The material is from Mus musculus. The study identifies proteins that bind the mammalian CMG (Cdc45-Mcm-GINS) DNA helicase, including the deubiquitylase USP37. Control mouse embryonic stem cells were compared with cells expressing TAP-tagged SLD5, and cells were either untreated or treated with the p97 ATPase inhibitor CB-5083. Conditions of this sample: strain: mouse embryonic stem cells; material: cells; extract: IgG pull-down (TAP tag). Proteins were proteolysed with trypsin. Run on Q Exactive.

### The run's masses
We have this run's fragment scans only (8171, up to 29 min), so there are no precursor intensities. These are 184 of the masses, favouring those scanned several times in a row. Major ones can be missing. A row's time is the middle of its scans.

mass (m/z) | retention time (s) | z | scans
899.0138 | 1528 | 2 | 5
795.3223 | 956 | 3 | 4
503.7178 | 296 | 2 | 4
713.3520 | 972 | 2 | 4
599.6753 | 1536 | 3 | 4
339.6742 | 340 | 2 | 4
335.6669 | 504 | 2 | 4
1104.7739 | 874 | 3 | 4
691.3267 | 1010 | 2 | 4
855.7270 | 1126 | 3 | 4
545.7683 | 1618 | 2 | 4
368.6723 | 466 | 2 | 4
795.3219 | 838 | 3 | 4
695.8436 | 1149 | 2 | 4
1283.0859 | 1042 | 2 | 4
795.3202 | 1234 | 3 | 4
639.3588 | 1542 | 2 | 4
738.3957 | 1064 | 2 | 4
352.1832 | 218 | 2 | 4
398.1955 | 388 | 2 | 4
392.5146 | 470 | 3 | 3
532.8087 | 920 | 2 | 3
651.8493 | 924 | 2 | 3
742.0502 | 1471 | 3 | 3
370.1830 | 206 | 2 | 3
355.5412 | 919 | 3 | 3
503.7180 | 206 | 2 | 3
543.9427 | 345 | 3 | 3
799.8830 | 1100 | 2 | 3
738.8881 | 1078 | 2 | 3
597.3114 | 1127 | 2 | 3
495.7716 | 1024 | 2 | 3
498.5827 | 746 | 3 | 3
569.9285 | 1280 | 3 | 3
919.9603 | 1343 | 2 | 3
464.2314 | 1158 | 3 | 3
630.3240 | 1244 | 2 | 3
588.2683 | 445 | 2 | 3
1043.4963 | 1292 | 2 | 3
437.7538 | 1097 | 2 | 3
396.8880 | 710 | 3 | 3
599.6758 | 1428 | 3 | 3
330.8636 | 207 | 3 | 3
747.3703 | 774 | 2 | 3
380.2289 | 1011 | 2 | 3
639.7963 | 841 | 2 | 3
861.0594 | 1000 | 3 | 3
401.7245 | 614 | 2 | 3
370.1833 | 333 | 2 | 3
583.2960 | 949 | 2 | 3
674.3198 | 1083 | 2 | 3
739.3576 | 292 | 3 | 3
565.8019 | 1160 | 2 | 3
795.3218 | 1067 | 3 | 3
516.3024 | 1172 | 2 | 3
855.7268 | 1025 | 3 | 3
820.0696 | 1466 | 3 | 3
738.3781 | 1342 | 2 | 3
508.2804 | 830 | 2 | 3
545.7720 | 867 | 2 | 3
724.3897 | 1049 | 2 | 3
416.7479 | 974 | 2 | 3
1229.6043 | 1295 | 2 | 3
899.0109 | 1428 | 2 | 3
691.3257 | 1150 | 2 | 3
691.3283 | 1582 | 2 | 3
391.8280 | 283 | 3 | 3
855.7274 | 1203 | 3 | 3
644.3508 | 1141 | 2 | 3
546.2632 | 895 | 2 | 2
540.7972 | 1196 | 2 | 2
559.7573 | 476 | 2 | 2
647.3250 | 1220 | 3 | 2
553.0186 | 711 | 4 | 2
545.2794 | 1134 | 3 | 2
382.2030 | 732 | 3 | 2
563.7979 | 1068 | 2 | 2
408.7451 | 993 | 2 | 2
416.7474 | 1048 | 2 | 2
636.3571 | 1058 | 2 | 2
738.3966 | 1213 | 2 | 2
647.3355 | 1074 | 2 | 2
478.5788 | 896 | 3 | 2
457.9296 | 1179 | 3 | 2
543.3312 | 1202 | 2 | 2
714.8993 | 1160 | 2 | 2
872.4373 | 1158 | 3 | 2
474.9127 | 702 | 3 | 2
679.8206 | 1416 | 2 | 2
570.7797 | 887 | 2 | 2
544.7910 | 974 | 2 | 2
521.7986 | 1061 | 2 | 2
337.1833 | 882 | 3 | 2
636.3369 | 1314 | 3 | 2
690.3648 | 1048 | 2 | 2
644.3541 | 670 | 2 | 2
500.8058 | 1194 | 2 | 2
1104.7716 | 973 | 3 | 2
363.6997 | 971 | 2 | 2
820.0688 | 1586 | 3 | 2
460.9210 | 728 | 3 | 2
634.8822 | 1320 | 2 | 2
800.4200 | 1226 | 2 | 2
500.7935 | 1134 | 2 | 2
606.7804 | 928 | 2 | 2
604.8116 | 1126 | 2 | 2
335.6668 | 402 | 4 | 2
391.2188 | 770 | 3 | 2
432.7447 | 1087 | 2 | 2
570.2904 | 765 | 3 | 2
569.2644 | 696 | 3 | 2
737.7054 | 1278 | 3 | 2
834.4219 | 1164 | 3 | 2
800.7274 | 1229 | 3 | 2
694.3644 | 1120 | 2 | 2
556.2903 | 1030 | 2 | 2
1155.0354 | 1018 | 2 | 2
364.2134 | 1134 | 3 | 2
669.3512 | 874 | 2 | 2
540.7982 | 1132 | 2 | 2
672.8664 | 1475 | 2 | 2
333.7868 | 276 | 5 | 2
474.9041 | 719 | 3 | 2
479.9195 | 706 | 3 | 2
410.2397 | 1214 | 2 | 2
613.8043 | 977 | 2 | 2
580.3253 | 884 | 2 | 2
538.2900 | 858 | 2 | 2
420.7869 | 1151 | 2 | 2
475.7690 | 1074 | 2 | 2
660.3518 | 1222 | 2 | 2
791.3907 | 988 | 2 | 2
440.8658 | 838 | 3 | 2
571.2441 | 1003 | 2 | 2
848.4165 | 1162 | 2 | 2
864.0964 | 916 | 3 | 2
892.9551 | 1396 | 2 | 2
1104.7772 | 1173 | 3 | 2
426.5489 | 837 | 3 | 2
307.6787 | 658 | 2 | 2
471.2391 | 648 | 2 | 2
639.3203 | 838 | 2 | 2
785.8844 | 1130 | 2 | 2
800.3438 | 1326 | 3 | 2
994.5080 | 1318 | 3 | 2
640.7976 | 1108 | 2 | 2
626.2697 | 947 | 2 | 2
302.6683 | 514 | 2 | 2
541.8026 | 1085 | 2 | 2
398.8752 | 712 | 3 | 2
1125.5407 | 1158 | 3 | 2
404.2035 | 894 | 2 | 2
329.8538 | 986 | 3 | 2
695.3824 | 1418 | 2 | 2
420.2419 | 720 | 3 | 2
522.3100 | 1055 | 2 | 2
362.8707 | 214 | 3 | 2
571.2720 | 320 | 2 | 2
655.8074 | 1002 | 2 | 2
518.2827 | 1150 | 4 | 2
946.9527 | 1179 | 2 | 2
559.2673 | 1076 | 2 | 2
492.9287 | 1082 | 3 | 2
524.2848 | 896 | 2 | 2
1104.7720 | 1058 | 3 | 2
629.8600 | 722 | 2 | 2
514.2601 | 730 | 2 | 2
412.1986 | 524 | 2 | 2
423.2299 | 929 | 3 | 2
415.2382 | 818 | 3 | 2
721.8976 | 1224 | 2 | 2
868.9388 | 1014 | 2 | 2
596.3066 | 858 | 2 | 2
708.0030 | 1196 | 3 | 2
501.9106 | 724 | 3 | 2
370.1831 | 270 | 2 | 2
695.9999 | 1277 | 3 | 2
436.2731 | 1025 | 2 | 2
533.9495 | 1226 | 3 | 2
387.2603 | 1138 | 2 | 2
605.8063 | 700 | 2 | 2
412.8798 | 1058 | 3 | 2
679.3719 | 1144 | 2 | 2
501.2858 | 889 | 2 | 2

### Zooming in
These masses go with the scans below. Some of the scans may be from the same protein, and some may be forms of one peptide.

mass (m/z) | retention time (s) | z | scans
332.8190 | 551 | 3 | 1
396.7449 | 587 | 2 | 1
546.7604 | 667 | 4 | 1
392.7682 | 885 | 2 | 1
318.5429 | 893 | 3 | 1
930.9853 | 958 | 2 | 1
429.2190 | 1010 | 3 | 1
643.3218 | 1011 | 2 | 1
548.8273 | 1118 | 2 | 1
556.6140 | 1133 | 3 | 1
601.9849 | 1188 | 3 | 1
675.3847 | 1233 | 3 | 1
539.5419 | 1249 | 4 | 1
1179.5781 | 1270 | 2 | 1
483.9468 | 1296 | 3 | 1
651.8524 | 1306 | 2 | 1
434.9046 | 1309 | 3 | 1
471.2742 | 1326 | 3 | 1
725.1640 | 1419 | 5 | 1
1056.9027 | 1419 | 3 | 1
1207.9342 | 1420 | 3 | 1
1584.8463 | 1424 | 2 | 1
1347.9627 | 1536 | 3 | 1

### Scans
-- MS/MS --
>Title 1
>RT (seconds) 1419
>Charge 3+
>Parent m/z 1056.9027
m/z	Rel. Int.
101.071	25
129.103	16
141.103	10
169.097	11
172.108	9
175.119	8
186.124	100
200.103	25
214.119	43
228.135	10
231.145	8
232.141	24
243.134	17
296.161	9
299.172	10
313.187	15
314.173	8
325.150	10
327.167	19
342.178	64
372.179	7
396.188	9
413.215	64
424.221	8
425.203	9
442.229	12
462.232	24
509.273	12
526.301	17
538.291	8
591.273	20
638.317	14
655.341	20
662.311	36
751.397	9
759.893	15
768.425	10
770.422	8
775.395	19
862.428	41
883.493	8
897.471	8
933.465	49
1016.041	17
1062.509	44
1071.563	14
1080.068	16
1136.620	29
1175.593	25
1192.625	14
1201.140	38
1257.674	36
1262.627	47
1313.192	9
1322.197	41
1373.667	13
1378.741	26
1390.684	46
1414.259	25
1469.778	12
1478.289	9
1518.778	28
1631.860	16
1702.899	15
Proposed peptides: {"NVQALEIELQSQLALKQSLEASLAETEGR": 0.90}
Peak annotations: immonium Q (101.071), internal QA-CO (172.108), y1 (175.119), a2 (186.124), internal QA (200.103), b2 (214.119), internal VQ (228.135), y2 (232.141), internal LE (243.134), internal ALE-H2O (296.161), internal VQA (299.172), internal QAL (313.187), internal ALE (314.173), b3-NH3 (325.150), b3 (342.178), internal EIE (372.179), b4-NH3 (396.188), b4 (413.215), internal QALE (442.229), y4 (462.232), b5-NH3 (509.273), b5 (526.301), y5 (591.273), b6-NH3 (638.317), b6 (655.341), y6 (662.311), b7-NH3 (751.397), y14++ (759.893), b7 (768.425), y7 (775.395), y8 (862.428), b8 (897.471), y9 (933.465), y19++ (1016.041), y10 (1062.509), y20-NH3++ (1071.563), y20++ (1080.068), y21++ (1136.620), y11 (1175.593), y22-NH3++ (1192.625), y22++ (1201.140), y23++ (1257.674), y12 (1262.627), y24-H2O++ (1313.192), y24++ (1322.197), y13-NH3 (1373.667), y25++ (1378.741), y13 (1390.684), y26++ (1414.259), y27-NH3++ (1469.778), y27++ (1478.289), y14 (1518.778), y15 (1631.860), y16 (1702.899)

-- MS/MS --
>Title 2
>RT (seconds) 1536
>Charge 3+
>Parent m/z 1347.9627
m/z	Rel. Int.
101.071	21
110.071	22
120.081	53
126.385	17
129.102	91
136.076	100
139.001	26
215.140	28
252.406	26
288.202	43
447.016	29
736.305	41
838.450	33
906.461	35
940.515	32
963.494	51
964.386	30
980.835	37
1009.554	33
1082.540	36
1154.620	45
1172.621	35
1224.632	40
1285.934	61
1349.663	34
Proposed peptides: none found

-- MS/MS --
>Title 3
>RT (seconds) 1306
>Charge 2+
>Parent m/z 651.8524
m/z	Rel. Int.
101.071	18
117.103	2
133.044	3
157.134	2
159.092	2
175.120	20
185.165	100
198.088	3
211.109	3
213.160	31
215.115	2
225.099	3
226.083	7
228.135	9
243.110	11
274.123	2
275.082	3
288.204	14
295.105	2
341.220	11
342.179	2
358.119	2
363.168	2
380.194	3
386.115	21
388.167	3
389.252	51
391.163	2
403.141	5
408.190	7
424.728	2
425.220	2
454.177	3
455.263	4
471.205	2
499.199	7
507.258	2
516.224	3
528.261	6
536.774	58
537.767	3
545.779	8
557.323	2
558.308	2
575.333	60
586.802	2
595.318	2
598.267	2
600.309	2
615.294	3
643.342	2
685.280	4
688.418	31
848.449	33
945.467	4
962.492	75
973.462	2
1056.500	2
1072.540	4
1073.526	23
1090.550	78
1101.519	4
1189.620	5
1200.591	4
Proposed peptides: {"LVQNC(cam)LWTLR": 0.99}
From: Junction plakoglobin (Jup, Q02257) (or a close relative)
Peak annotations: immonium Q (101.071), immonium C(cam) (133.044), immonium W (159.092), y1 (175.120), a2 (185.165), b2 (213.160), internal QN-CO (215.115), internal VQ (228.135), internal QN (243.110), internal C(cam)L (274.123), internal NC(cam) (275.082), y2 (288.204), b3 (341.220), internal VQN (342.179), internal NC(cam)L (388.167), y3 (389.252), internal QNC(cam) (403.141), y6++ (424.728), b4 (455.263), internal QNC(cam)L (516.224), y8-H2O++ (536.774), y8++ (545.779), y4-H2O (557.323), y4-NH3 (558.308), y4 (575.333), y9-NH3++ (586.802), y9++ (595.318), b5-NH3 (598.267), b5 (615.294), prec-NH3++ (643.342), y5 (688.418), y6 (848.449), y7-NH3 (945.467), y7 (962.492), y8-H2O (1072.540), y8-NH3 (1073.526), y8 (1090.550), y9 (1189.620)

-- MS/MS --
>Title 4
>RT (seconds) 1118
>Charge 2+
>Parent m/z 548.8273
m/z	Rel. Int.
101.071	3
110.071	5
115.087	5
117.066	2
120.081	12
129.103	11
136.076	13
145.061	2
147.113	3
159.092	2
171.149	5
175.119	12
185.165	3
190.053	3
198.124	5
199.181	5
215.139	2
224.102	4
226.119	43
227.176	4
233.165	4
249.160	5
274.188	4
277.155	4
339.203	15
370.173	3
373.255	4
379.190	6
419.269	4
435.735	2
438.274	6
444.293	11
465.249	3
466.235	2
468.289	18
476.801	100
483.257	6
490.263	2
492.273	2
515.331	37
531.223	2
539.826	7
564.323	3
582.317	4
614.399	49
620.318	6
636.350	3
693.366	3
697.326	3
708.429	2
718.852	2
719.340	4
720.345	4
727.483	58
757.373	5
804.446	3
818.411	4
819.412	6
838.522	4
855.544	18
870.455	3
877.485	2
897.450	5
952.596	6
Proposed peptides: {"GSPQLVAAVVR": 0.99}
From: Junction plakoglobin (Jup, Q02257)
Peak annotations: immonium Q (101.071), a2 (117.066), b2 (145.061), y1 (175.119), internal PQ-CO (198.124), b3-H2O (224.102), internal PQ (226.119), y2 (274.188), internal PQL (339.203), b4 (370.173), y3 (373.255), internal PQLV (438.274), y4 (444.293), b5-H2O (465.249), b5-NH3 (466.235), y9-NH3++ (468.289), y9++ (476.801), b5 (483.257), y5 (515.331), prec-H2O++ (539.826), y6 (614.399), y7 (727.483), y8-NH3 (838.522), y8 (855.544), y9 (952.596)

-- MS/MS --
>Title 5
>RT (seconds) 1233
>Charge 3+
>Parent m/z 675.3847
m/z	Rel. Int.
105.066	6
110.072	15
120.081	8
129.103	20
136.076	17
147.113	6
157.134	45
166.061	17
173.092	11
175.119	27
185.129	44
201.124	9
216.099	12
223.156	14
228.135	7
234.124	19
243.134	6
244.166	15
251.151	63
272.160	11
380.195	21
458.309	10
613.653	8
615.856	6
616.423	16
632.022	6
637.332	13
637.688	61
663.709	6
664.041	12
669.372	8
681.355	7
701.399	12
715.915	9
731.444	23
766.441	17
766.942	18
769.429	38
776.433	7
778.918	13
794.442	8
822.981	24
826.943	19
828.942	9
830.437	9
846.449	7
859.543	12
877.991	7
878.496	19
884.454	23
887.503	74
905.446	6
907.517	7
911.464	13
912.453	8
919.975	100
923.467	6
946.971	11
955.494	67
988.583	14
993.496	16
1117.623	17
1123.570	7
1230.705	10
Proposed peptides: {"LHELTSLLEEKDSLIKR": 0.99}
Peak annotations: immonium H (110.072), y1 (175.119), a2 (223.156), b2 (251.151), b3 (380.195), y10++ (615.856), y5 (616.423), y16+++ (637.688), b6 (681.355), y12++ (715.915), y6 (731.444), y13++ (766.441), y13++ isotope (766.942), b7-H2O (776.433), b7 (794.442), y14++ (822.981), y7 (859.543), y15-H2O++ (878.496), y15++ (887.503), b8 (907.517), y8 (988.583), y9 (1117.623), y10 (1230.705)

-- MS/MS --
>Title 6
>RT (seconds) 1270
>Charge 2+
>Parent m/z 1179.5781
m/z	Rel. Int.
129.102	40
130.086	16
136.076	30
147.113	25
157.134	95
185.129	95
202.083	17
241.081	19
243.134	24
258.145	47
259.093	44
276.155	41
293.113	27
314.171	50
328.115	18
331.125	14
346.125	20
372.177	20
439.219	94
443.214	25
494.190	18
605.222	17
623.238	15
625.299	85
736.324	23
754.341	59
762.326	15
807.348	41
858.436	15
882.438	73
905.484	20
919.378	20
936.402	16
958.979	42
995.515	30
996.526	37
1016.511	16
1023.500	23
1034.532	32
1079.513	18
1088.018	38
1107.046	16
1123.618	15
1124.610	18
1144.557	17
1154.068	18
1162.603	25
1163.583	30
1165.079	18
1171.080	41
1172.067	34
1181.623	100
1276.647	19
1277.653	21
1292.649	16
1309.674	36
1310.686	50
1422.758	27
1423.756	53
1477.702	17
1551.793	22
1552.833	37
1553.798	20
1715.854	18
Proposed peptides: {"ALEESNYELEGKIKEWYEK": 0.99}
Peak annotations: y1-H2O (129.102), y1-NH3 (130.086), immonium Y (136.076), y1 (147.113), a2 (157.134), b2 (185.129), internal SN (202.083), internal EE-H2O (241.081), internal LE (243.134), y2-H2O (258.145), internal EE (259.093), y2 (276.155), internal YE (293.113), b3 (314.171), internal EES-H2O (328.115), internal ESN (331.125), internal EES (346.125), internal LEE (372.177), y3 (439.219), b4 (443.214), internal ESNY (494.190), y4 (625.299), y5-H2O (736.324), y5 (754.341), b7 (807.348), b15-H2O++ (858.436), y6 (882.438), b8-NH3 (919.378), b8 (936.402), y7 (995.515), y7 isotope (996.526), y8 (1123.618), prec-NH3++ (1171.080), y10-NH3 (1292.649), y10 (1309.674), y10 isotope (1310.686), y11 (1422.758), y12 (1551.793), b15-H2O (1715.854)

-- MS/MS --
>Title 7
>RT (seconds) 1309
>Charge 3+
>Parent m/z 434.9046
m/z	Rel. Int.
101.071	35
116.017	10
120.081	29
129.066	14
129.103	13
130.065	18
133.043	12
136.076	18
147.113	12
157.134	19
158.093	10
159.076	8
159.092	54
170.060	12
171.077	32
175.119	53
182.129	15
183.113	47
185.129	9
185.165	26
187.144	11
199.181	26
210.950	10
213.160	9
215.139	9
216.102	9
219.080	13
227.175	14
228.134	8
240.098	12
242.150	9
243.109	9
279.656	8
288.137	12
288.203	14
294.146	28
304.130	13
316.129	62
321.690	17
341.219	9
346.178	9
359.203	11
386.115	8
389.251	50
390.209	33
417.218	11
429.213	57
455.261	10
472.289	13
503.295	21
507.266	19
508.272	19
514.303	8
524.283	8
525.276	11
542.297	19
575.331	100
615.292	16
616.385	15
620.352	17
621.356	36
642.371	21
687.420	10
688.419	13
The same neutral mass as scan 3, in a different charge state and at about the same time. Shared peaks include scan 3's b3, b4, b5, y1, y2, y3, y4 and y5.
Proposed peptides: {"LVQNC(cam)LWTLR": 0.99}
From: Junction plakoglobin (Jup, Q02257) (or a close relative)
Peak annotations: immonium Q (101.071), immonium C(cam) (133.043), y1-NH3 (158.093), immonium W (159.092), y1 (175.119), a2 (185.165), b2 (213.160), y4-NH3++ (279.656), y2 (288.203), b3 (341.219), y3 (389.251), b4 (455.261), internal LWTL (514.303), y4 (575.331), b5 (615.292), y5 (688.419)

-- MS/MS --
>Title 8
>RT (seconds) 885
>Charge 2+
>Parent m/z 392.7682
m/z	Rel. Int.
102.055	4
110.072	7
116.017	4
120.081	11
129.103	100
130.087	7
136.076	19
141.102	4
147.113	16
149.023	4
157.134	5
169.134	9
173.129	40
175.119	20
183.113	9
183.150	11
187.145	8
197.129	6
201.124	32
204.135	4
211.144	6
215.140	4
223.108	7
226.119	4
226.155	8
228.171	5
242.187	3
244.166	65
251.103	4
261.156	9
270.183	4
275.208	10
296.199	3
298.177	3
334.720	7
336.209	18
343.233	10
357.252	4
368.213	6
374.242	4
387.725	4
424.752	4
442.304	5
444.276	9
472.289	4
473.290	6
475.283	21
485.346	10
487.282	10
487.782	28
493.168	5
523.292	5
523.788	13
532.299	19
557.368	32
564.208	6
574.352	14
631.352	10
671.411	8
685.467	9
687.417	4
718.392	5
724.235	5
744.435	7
Proposed peptides: {"VKLSLPK": 0.50, "VKLSIPK": 0.50}
From: Serpin B5 (Serpinb5, P70124)
Peak annotations, taking the likeliest candidate: y1-H2O (129.103), y1-NH3 (130.087), y1 (147.113), b2-NH3 (211.144), y2-H2O (226.155), b2 (228.171), y2 (244.166), y5-H2O++ (270.183), internal SLP (298.177), y6-NH3++ (334.720), y6++ (343.233), y3 (357.252), internal KLSL (442.304), y4 (444.276), y5 (557.368), y6 (685.467)

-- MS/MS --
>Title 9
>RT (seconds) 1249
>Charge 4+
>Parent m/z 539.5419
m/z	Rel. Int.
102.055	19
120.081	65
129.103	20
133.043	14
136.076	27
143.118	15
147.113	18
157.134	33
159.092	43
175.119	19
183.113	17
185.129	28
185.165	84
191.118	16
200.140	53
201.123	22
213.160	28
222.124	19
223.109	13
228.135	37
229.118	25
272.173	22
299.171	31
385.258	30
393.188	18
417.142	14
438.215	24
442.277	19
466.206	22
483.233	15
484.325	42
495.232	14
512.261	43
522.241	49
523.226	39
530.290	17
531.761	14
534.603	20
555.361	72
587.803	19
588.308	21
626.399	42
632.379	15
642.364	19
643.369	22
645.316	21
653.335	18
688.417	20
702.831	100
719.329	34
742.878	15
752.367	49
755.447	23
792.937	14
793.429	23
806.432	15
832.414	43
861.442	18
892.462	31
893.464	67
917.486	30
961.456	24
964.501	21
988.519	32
Proposed peptides: {"NLALC(cam)PANHAPLQEAAVIPR": 0.99}
From: Junction plakoglobin (Jup, Q02257)
Peak annotations: immonium E (102.055), immonium C(cam) (133.043), y1 (175.119), a2 (200.140), b2 (228.135), y2 (272.173), b3 (299.171), y3 (385.258), y4 (484.325), b10++ (531.761), y5 (555.361), y6 (626.399), y12-H2O++ (642.364), y7 (755.447)

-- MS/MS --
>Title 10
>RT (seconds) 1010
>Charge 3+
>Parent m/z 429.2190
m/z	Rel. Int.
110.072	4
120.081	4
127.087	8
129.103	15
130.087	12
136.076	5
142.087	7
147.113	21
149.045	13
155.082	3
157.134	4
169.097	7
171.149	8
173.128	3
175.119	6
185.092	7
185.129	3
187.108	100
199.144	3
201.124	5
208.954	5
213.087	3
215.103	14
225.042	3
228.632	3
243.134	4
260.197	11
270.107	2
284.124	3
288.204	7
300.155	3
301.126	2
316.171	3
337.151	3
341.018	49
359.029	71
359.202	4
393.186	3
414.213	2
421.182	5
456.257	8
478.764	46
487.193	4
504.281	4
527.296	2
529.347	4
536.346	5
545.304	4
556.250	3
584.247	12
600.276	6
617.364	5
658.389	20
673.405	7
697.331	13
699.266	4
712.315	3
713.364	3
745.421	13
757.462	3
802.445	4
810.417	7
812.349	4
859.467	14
Proposed peptides: {"DVDPGEHYILK": 0.80, "DVDPGEHYIIK": 0.15}
Peak annotations, taking the likeliest candidate: immonium H (110.072), y1-H2O (129.103), y1-NH3 (130.087), immonium Y (136.076), y1 (147.113), a2 (187.108), b2 (215.103), y2 (260.197), internal DPG (270.107), internal PGE (284.124), internal HYI (414.213), internal PGEH (421.182), y8++ (478.764), internal GEHY (487.193), internal HYIL (527.296), y4 (536.346), internal PGEHY (584.247), y5 (673.405), internal PGEHYI (697.331), y6 (802.445), y7 (859.467)

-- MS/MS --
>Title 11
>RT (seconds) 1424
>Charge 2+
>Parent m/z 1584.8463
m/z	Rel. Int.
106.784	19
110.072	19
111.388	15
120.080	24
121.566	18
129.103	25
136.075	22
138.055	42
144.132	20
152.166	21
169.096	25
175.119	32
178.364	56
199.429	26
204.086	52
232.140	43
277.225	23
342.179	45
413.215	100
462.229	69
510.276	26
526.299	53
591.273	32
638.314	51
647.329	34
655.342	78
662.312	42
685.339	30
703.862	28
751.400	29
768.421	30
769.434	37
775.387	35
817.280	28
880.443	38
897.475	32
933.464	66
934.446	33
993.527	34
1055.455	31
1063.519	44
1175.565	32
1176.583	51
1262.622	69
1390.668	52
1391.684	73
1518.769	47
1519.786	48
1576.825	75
The same neutral mass as scan 1, at another charge and at about the same time. The peaks in common include scan 1's y4, y5, y6, y7, y9, y12, y13 and y14.
Proposed peptides: {"NVQALEIELQSQLALKQSLEASLAETEGR": 0.99}
Peak annotations: y1 (175.119), y2 (232.140), b3 (342.179), b4 (413.215), y4 (462.229), b5 (526.299), y5 (591.273), b6-NH3 (638.314), b6 (655.342), y6 (662.312), b7-NH3 (751.400), b7 (768.421), y7 (775.387), b8-NH3 (880.443), b8 (897.475), y9 (933.464), b9-NH3 (993.527), y12 (1262.622), y13 (1390.668), y13 isotope (1391.684), y14 (1518.769)

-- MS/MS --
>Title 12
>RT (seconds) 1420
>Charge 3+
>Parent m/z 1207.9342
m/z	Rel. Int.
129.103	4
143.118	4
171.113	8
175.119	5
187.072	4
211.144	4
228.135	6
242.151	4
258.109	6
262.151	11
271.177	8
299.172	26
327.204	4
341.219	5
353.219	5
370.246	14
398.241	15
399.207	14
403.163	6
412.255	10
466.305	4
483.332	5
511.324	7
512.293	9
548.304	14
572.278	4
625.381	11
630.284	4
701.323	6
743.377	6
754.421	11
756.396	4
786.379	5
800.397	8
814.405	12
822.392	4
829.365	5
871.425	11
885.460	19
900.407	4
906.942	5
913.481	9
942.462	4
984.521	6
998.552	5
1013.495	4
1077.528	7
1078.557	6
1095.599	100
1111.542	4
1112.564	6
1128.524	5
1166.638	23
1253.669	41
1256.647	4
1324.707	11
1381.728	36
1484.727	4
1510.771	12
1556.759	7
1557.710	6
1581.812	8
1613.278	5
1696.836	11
Proposed peptides: {"VAAGVLC(cam)ELAQDKEAADAIDAEGASAPLMELLHSR": 0.99}
From: Junction plakoglobin (Jup, Q02257)
Peak annotations: a2 (143.118), b2 (171.113), y1 (175.119), internal AD (187.072), internal PL (211.144), internal AGV (228.135), b3 (242.151), internal AAD (258.109), y2 (262.151), a4 (271.177), b4 (299.172), internal AGVL (341.219), a5 (370.246), b5 (398.241), y3 (399.207), internal LC(cam)E (403.163), a6 (483.332), b6 (511.324), y4 (512.293), y9++ (548.304), y5 (625.381), y6 (754.421), b8 (800.397), b17++ (871.425), y7 (885.460), b18++ (906.942), b9 (913.481), b10 (984.521), y8 (998.552), y9 (1095.599), y10 (1166.638), y11 (1253.669), y12 (1324.707), y13 (1381.728), y14 (1510.771), y15 (1581.812), y16 (1696.836)

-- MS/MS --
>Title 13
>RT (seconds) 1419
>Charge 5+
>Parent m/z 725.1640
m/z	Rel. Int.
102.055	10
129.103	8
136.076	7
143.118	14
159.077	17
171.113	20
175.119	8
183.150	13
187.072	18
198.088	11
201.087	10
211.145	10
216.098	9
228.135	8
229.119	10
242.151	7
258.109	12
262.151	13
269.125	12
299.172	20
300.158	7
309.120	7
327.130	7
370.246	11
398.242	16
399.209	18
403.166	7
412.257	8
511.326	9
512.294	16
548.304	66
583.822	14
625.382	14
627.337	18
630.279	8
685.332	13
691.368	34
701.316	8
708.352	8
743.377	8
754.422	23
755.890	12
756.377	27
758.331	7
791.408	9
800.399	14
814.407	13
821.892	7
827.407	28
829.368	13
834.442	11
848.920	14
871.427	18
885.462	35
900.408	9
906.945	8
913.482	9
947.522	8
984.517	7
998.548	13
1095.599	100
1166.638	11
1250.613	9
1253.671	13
Same neutral mass as scan 12, at another charge and at about the same time. Recurring here: that scan's y5, y6, y7, y8, y9, y9++, y10 and y11.
Proposed peptides: {"VAAGVLC(cam)ELAQDKEAADAIDAEGASAPLMELLHSR": 0.99}
From: Junction plakoglobin (Jup, Q02257)
Peak annotations: immonium E (102.055), a2 (143.118), internal AS (159.077), b2 (171.113), y1 (175.119), internal PL-CO (183.150), internal AD (187.072), internal GAS-H2O (198.088), internal EA (201.087), internal PL (211.145), internal GAS (216.098), internal AGV (228.135), internal ID (229.119), b3 (242.151), internal AAD (258.109), y2 (262.151), b4 (299.172), internal DAI (300.158), a5 (370.246), b5 (398.242), y3 (399.209), internal LC(cam)E (403.166), b6 (511.326), y4 (512.294), y9++ (548.304), y10++ (583.822), y5 (625.382), y11++ (627.337), y13++ (691.368), y6 (754.422), y14++ (755.890), y22+++ (756.377), y15++ (791.408), b8 (800.399), y16++ (848.920), b17++ (871.427), y7 (885.462), b18++ (906.945), b9 (913.482), b10 (984.517), y8 (998.548), y9 (1095.599), y10 (1166.638), y11 (1253.671)

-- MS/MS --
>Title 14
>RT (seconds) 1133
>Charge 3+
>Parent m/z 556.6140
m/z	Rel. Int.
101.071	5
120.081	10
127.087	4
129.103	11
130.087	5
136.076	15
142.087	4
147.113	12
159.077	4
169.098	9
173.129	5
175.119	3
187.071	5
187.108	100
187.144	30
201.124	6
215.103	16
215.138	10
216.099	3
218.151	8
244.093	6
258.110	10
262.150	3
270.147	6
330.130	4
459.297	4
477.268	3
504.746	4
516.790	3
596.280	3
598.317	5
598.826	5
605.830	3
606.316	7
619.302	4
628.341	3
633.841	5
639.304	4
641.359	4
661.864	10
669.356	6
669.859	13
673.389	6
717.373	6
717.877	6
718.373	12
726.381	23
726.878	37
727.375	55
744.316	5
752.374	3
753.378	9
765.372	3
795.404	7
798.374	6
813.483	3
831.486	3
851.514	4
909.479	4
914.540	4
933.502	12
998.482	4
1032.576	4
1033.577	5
Proposed peptides: {"DVDAAYVSKVDLESR isolated at M+1": 0.80, "DVDAAYMSKVELQAK": 0.10}
Peak annotations, taking the likeliest candidate: immonium Y (136.076), y1 (175.119), a2 (187.108), b2 (215.103), internal DAA (258.110), y2 (262.150), b3 (330.130), y9++ (516.790), y10++ (598.317), y5 (619.302), y11++ (633.841), y12++ (669.356), y12++ isotope (669.859), y6 (718.373), y13++ (726.878), y13++ isotope (727.375), y8 (933.502), y9 (1032.576), y9 isotope (1033.577)

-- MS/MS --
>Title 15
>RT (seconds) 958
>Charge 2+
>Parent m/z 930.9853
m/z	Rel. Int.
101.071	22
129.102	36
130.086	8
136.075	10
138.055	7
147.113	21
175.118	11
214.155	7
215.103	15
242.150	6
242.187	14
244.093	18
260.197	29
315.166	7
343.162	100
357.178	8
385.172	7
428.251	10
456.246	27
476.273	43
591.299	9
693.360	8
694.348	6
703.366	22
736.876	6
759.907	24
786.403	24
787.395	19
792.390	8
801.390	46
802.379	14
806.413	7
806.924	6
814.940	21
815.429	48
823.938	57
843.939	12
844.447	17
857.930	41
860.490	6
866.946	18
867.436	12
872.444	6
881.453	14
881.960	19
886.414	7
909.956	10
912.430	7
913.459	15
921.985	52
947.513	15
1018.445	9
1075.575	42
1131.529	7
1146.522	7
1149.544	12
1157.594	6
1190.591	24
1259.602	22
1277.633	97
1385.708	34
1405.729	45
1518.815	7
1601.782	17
Proposed peptides: {"VDQLKSDQSRLDSELK": 0.99}
Peak annotations: immonium Q (101.071), y1-H2O (129.102), y1-NH3 (130.086), y1 (147.113), internal QL-CO (214.155), b2 (215.103), internal QL (242.150), y2-H2O (242.187), internal DQ (244.093), y2 (260.197), a3 (315.166), b3 (343.162), internal DQL (357.178), a4 (428.251), b4 (456.246), y4 (476.273), y5 (591.299), b12++ (693.360), y12++ (703.366), b13++ (736.876), y13++ (759.907), b7 (786.403), b14-H2O++ (792.390), b14++ (801.390), y14-H2O++ (814.940), y14-NH3++ (815.429), y14++ (823.938), b15++ (857.930), y7 (860.490), y15-H2O++ (872.444), y15++ (881.453), y15++ isotope (881.960), prec-H2O++ (921.985), y8 (947.513), y9 (1075.575), b10 (1157.594), y10 (1190.591), y11 (1277.633), b12 (1385.708), y12 (1405.729), y13 (1518.815), b14 (1601.782)

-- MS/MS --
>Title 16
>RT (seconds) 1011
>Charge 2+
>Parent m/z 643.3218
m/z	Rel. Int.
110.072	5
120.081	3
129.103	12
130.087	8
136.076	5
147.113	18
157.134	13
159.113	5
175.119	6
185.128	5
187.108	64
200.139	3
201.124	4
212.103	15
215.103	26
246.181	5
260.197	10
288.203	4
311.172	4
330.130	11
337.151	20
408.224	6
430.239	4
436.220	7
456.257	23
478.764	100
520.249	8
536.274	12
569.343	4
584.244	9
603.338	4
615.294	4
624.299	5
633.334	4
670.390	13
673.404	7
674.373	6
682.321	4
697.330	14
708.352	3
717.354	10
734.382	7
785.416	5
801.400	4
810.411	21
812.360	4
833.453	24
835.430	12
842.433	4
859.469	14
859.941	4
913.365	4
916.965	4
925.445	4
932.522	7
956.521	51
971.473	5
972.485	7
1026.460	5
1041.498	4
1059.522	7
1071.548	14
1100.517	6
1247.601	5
Proposed peptides: {"DVDPGEHYILK": 0.80, "DVDPGEHYIIK": 0.15}
Peak annotations, taking the likeliest candidate: immonium H (110.072), y1-H2O (129.103), y1-NH3 (130.087), immonium Y (136.076), y1 (147.113), a2 (187.108), b2 (215.103), y2 (260.197), b3 (330.130), y7++ (430.239), y8++ (478.764), y9++ (536.274), internal PGEHY (584.244), y5 (673.404), internal PGEHYI (697.330), y6-NH3 (785.416), y7 (859.469), b8 (913.365), y8 (956.521), b9 (1026.460), y9 (1071.548)
Likely co-fragmented peptide: MSGEC(cam)APNVSVSVSTSHTTISGGGSR (4+), giving y1 (175.119), y6 (520.249), y7 (633.334), y8 (734.382), y9 (835.430), y10 (972.485), y11 (1059.522), y13 (1247.601)

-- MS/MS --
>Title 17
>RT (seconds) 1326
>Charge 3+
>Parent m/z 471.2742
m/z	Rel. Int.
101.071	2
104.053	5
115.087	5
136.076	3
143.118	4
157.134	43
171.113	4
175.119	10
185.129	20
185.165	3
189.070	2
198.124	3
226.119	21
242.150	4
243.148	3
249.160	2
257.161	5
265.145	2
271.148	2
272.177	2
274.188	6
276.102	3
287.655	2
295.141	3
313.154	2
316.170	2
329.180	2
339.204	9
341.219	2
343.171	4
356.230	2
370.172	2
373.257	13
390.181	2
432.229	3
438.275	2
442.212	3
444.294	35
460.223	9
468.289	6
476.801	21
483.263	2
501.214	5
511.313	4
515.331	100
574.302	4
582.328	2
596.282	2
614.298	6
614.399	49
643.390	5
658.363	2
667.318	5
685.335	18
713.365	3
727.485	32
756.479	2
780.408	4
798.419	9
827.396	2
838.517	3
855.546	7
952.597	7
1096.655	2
Relative to scan 4, the neutral mass is about 315.16 Da heavier. Shared peaks include that scan's y3, y4, y5, y6, y7, y8, y9 and y9++. Shifted by that mass: that scan's b2 to 460.223 (b5 here), b4 to 685.335 (b7 here), b5 to 798.419 (b8 here).
Proposed peptides: {"ALMGSPQLVAAVVR": 0.99}
From: Junction plakoglobin (Jup, Q02257)
Peak annotations: immonium Q (101.071), immonium M (104.053), internal VA-CO (143.118), a2 (157.134), internal VA (171.113), y1 (175.119), b2 (185.129), internal MG (189.070), internal PQ-CO (198.124), internal PQ (226.119), internal QL (242.150), y2-NH3 (257.161), y2 (274.188), internal MGS (276.102), internal SPQ-H2O (295.141), internal SPQ (313.154), b3 (316.170), internal PQL (339.204), internal QLV (341.219), y3-NH3 (356.230), internal GSPQ (370.172), y3 (373.257), a5 (432.229), internal PQLV (438.275), b5-H2O (442.212), y4 (444.294), b5 (460.223), y9-NH3++ (468.289), y9++ (476.801), y10-H2O++ (511.313), y5 (515.331), y6 (614.399), b7-H2O (667.318), b7 (685.335), y7 (727.485), b8-H2O (780.408), b8 (798.419), y8-NH3 (838.517), y8 (855.546), y9 (952.597), y11 (1096.655)

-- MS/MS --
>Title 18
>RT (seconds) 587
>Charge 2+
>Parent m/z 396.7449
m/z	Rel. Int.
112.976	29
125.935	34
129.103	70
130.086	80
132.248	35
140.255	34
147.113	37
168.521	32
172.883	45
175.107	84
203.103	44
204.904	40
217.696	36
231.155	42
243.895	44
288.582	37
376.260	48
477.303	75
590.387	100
Proposed peptides: {"TTITTKK": 0.95}
Peak annotations: y1-H2O (129.103), y1-NH3 (130.086), y1 (147.113), a2 (175.107), b2 (203.103), y3 (376.260), y4 (477.303), y5 (590.387)

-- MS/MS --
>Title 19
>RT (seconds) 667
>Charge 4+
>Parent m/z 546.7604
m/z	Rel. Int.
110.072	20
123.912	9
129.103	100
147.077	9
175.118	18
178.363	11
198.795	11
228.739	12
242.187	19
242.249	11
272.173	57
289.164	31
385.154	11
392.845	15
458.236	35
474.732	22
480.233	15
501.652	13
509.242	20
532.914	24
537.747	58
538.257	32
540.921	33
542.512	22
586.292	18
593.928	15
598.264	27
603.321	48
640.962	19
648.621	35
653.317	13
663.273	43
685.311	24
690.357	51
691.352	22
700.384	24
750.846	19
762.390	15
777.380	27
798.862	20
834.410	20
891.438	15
Proposed peptides: not identified

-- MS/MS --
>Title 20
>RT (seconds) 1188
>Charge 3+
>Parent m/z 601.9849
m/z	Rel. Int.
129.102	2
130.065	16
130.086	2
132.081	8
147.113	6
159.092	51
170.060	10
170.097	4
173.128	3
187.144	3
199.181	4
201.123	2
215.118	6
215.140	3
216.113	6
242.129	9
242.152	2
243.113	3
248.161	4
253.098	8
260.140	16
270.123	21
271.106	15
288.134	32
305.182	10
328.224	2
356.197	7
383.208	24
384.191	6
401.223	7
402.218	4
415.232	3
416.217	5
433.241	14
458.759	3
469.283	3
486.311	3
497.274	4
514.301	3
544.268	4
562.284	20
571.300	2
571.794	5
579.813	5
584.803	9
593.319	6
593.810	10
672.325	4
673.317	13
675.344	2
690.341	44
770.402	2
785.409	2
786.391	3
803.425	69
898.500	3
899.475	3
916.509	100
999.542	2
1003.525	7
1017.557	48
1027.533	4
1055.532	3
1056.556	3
Proposed peptides: unassigned

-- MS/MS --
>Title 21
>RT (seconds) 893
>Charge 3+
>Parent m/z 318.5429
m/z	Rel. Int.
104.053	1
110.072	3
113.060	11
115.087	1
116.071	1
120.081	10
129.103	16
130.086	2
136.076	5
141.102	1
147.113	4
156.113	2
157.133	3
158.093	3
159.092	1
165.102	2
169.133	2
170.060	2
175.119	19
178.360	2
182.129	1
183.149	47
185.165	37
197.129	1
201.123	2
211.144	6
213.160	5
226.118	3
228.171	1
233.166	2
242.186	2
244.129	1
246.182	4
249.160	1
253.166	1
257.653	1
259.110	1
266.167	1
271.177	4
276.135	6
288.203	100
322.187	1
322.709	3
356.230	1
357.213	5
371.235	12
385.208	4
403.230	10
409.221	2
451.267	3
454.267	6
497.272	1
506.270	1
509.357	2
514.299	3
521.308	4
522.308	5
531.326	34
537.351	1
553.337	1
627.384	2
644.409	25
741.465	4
Proposed peptides: {"IVPIKDIR": 0.99}
From: Insulin-degrading enzyme (Ide, Q9JHR7)
Peak annotations: y1-NH3 (158.093), internal VP-CO (169.133), y1 (175.119), internal PI-CO (183.149), a2 (185.165), internal VP (197.129), internal PI (211.144), b2 (213.160), internal IK (242.186), internal KD (244.129), y4-NH3++ (257.653), y4++ (266.167), y2-NH3 (271.177), y2 (288.203), y5++ (322.709), internal IKD (357.213), y6++ (371.235), y3 (403.230), internal PIKD (454.267), y4-NH3 (514.299), y4 (531.326), y5-NH3 (627.384), y5 (644.409), y6 (741.465)

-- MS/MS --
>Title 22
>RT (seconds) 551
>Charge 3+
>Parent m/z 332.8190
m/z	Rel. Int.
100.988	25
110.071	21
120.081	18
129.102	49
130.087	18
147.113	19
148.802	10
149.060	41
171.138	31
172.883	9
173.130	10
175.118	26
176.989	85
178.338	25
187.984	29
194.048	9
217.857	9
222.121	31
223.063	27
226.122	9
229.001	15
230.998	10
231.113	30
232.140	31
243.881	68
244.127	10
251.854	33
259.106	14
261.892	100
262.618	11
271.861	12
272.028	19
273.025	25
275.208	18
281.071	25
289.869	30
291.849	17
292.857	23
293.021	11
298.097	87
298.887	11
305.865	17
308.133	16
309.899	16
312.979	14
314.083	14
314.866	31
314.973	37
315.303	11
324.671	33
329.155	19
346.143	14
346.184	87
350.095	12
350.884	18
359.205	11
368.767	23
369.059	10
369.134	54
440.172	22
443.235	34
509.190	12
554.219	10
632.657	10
Proposed peptides: {"C(cam)HAANPNGR": 0.99}
Peak annotations: immonium H (110.071), y1 (175.118), y4++ (222.121), y2 (232.140), b2 (298.097), y3-NH3 (329.155), y3 (346.184), b3 (369.134), b4 (440.172), y4 (443.235), b5 (554.219)

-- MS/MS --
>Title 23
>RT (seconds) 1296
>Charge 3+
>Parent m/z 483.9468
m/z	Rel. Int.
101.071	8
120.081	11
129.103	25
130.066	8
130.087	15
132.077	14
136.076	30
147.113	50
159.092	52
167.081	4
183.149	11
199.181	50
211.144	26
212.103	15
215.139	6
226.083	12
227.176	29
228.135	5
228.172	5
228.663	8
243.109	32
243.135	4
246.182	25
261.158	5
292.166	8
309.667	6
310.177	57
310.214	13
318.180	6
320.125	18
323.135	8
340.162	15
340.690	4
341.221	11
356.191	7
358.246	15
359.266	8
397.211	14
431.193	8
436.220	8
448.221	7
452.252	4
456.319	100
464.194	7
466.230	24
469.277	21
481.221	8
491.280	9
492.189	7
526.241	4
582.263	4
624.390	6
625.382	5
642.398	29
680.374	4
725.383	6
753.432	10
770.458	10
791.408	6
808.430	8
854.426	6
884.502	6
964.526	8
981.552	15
Proposed peptides: {"LLNQPNQWPLVK": 0.99}
From: Junction plakoglobin (Jup, Q02257)
Peak annotations: immonium Q (101.071), y1-H2O (129.103), y1-NH3 (130.087), y1 (147.113), immonium W (159.092), internal PL-CO (183.149), a2 (199.181), internal PL (211.144), internal PN (212.103), b2 (227.176), internal LN (228.135), y2-H2O (228.172), y4++ (228.663), internal NQ (243.109), y2 (246.182), internal PLV (310.214), internal NQP (340.162), b3 (341.221), internal LNQ (356.191), y3 (359.266), b4-NH3 (452.252), y4 (456.319), b4 (469.277), y8++ (491.280), internal PNQW (526.241), y5 (642.398), b6 (680.374), y6-NH3 (753.432), y6 (770.458), b7-NH3 (791.408), b7 (808.430), y7 (884.502), y8-NH3 (964.526), y8 (981.552)

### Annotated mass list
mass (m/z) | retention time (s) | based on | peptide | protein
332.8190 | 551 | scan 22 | C(cam)HAANPNGR | -
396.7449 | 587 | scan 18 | TTITTKK | -
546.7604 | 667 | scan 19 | unassigned | -
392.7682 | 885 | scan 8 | VKLSLPK (I or L uncertain) | Serpinb5
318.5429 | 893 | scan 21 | IVPIKDIR | Ide
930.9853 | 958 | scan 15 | VDQLKSDQSRLDSELK | -
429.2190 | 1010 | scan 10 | DVDPGEHYILK (I or L uncertain) | -
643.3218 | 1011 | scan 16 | DVDPGEHYILK (I or L uncertain) | -
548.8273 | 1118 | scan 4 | GSPQLVAAVVR | Jup
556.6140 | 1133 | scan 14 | DVDAAYVSKVDLESR isolated at M+1 (uncertain) | -
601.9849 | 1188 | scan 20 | unassigned | -
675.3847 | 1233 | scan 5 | LHELTSLLEEKDSLIKR | -
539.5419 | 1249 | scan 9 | NLALC(cam)PANHAPLQEAAVIPR | Jup
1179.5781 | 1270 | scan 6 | ALEESNYELEGKIKEWYEK | -
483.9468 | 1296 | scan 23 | LLNQPNQWPLVK | Jup
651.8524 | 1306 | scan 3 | LVQNC(cam)LWTLR | Jup (or a close relative)
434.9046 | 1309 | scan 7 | LVQNC(cam)LWTLR | Jup (or a close relative)
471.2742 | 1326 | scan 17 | ALMGSPQLVAAVVR | Jup
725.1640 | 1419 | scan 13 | VAAGVLC(cam)ELAQDKEAADAIDAEGASAPLMELLHSR | Jup
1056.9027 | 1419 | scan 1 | NVQALEIELQSQLALKQSLEASLAETEGR | -
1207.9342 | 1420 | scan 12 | VAAGVLC(cam)ELAQDKEAADAIDAEGASAPLMELLHSR | Jup
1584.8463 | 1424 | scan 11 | NVQALEIELQSQLALKQSLEASLAETEGR | -
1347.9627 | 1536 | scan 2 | unassigned | -

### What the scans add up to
- Scans 3, 4, 7, 9, 12, 13, 17 and 23: 6 peptides of Junction plakoglobin (Jup, Q02257). These scans cover residues 178-191, 368-377, 488-499, 507-526 and 603-637 of its 745 residues. 1 of the peptides could also come from a close relative.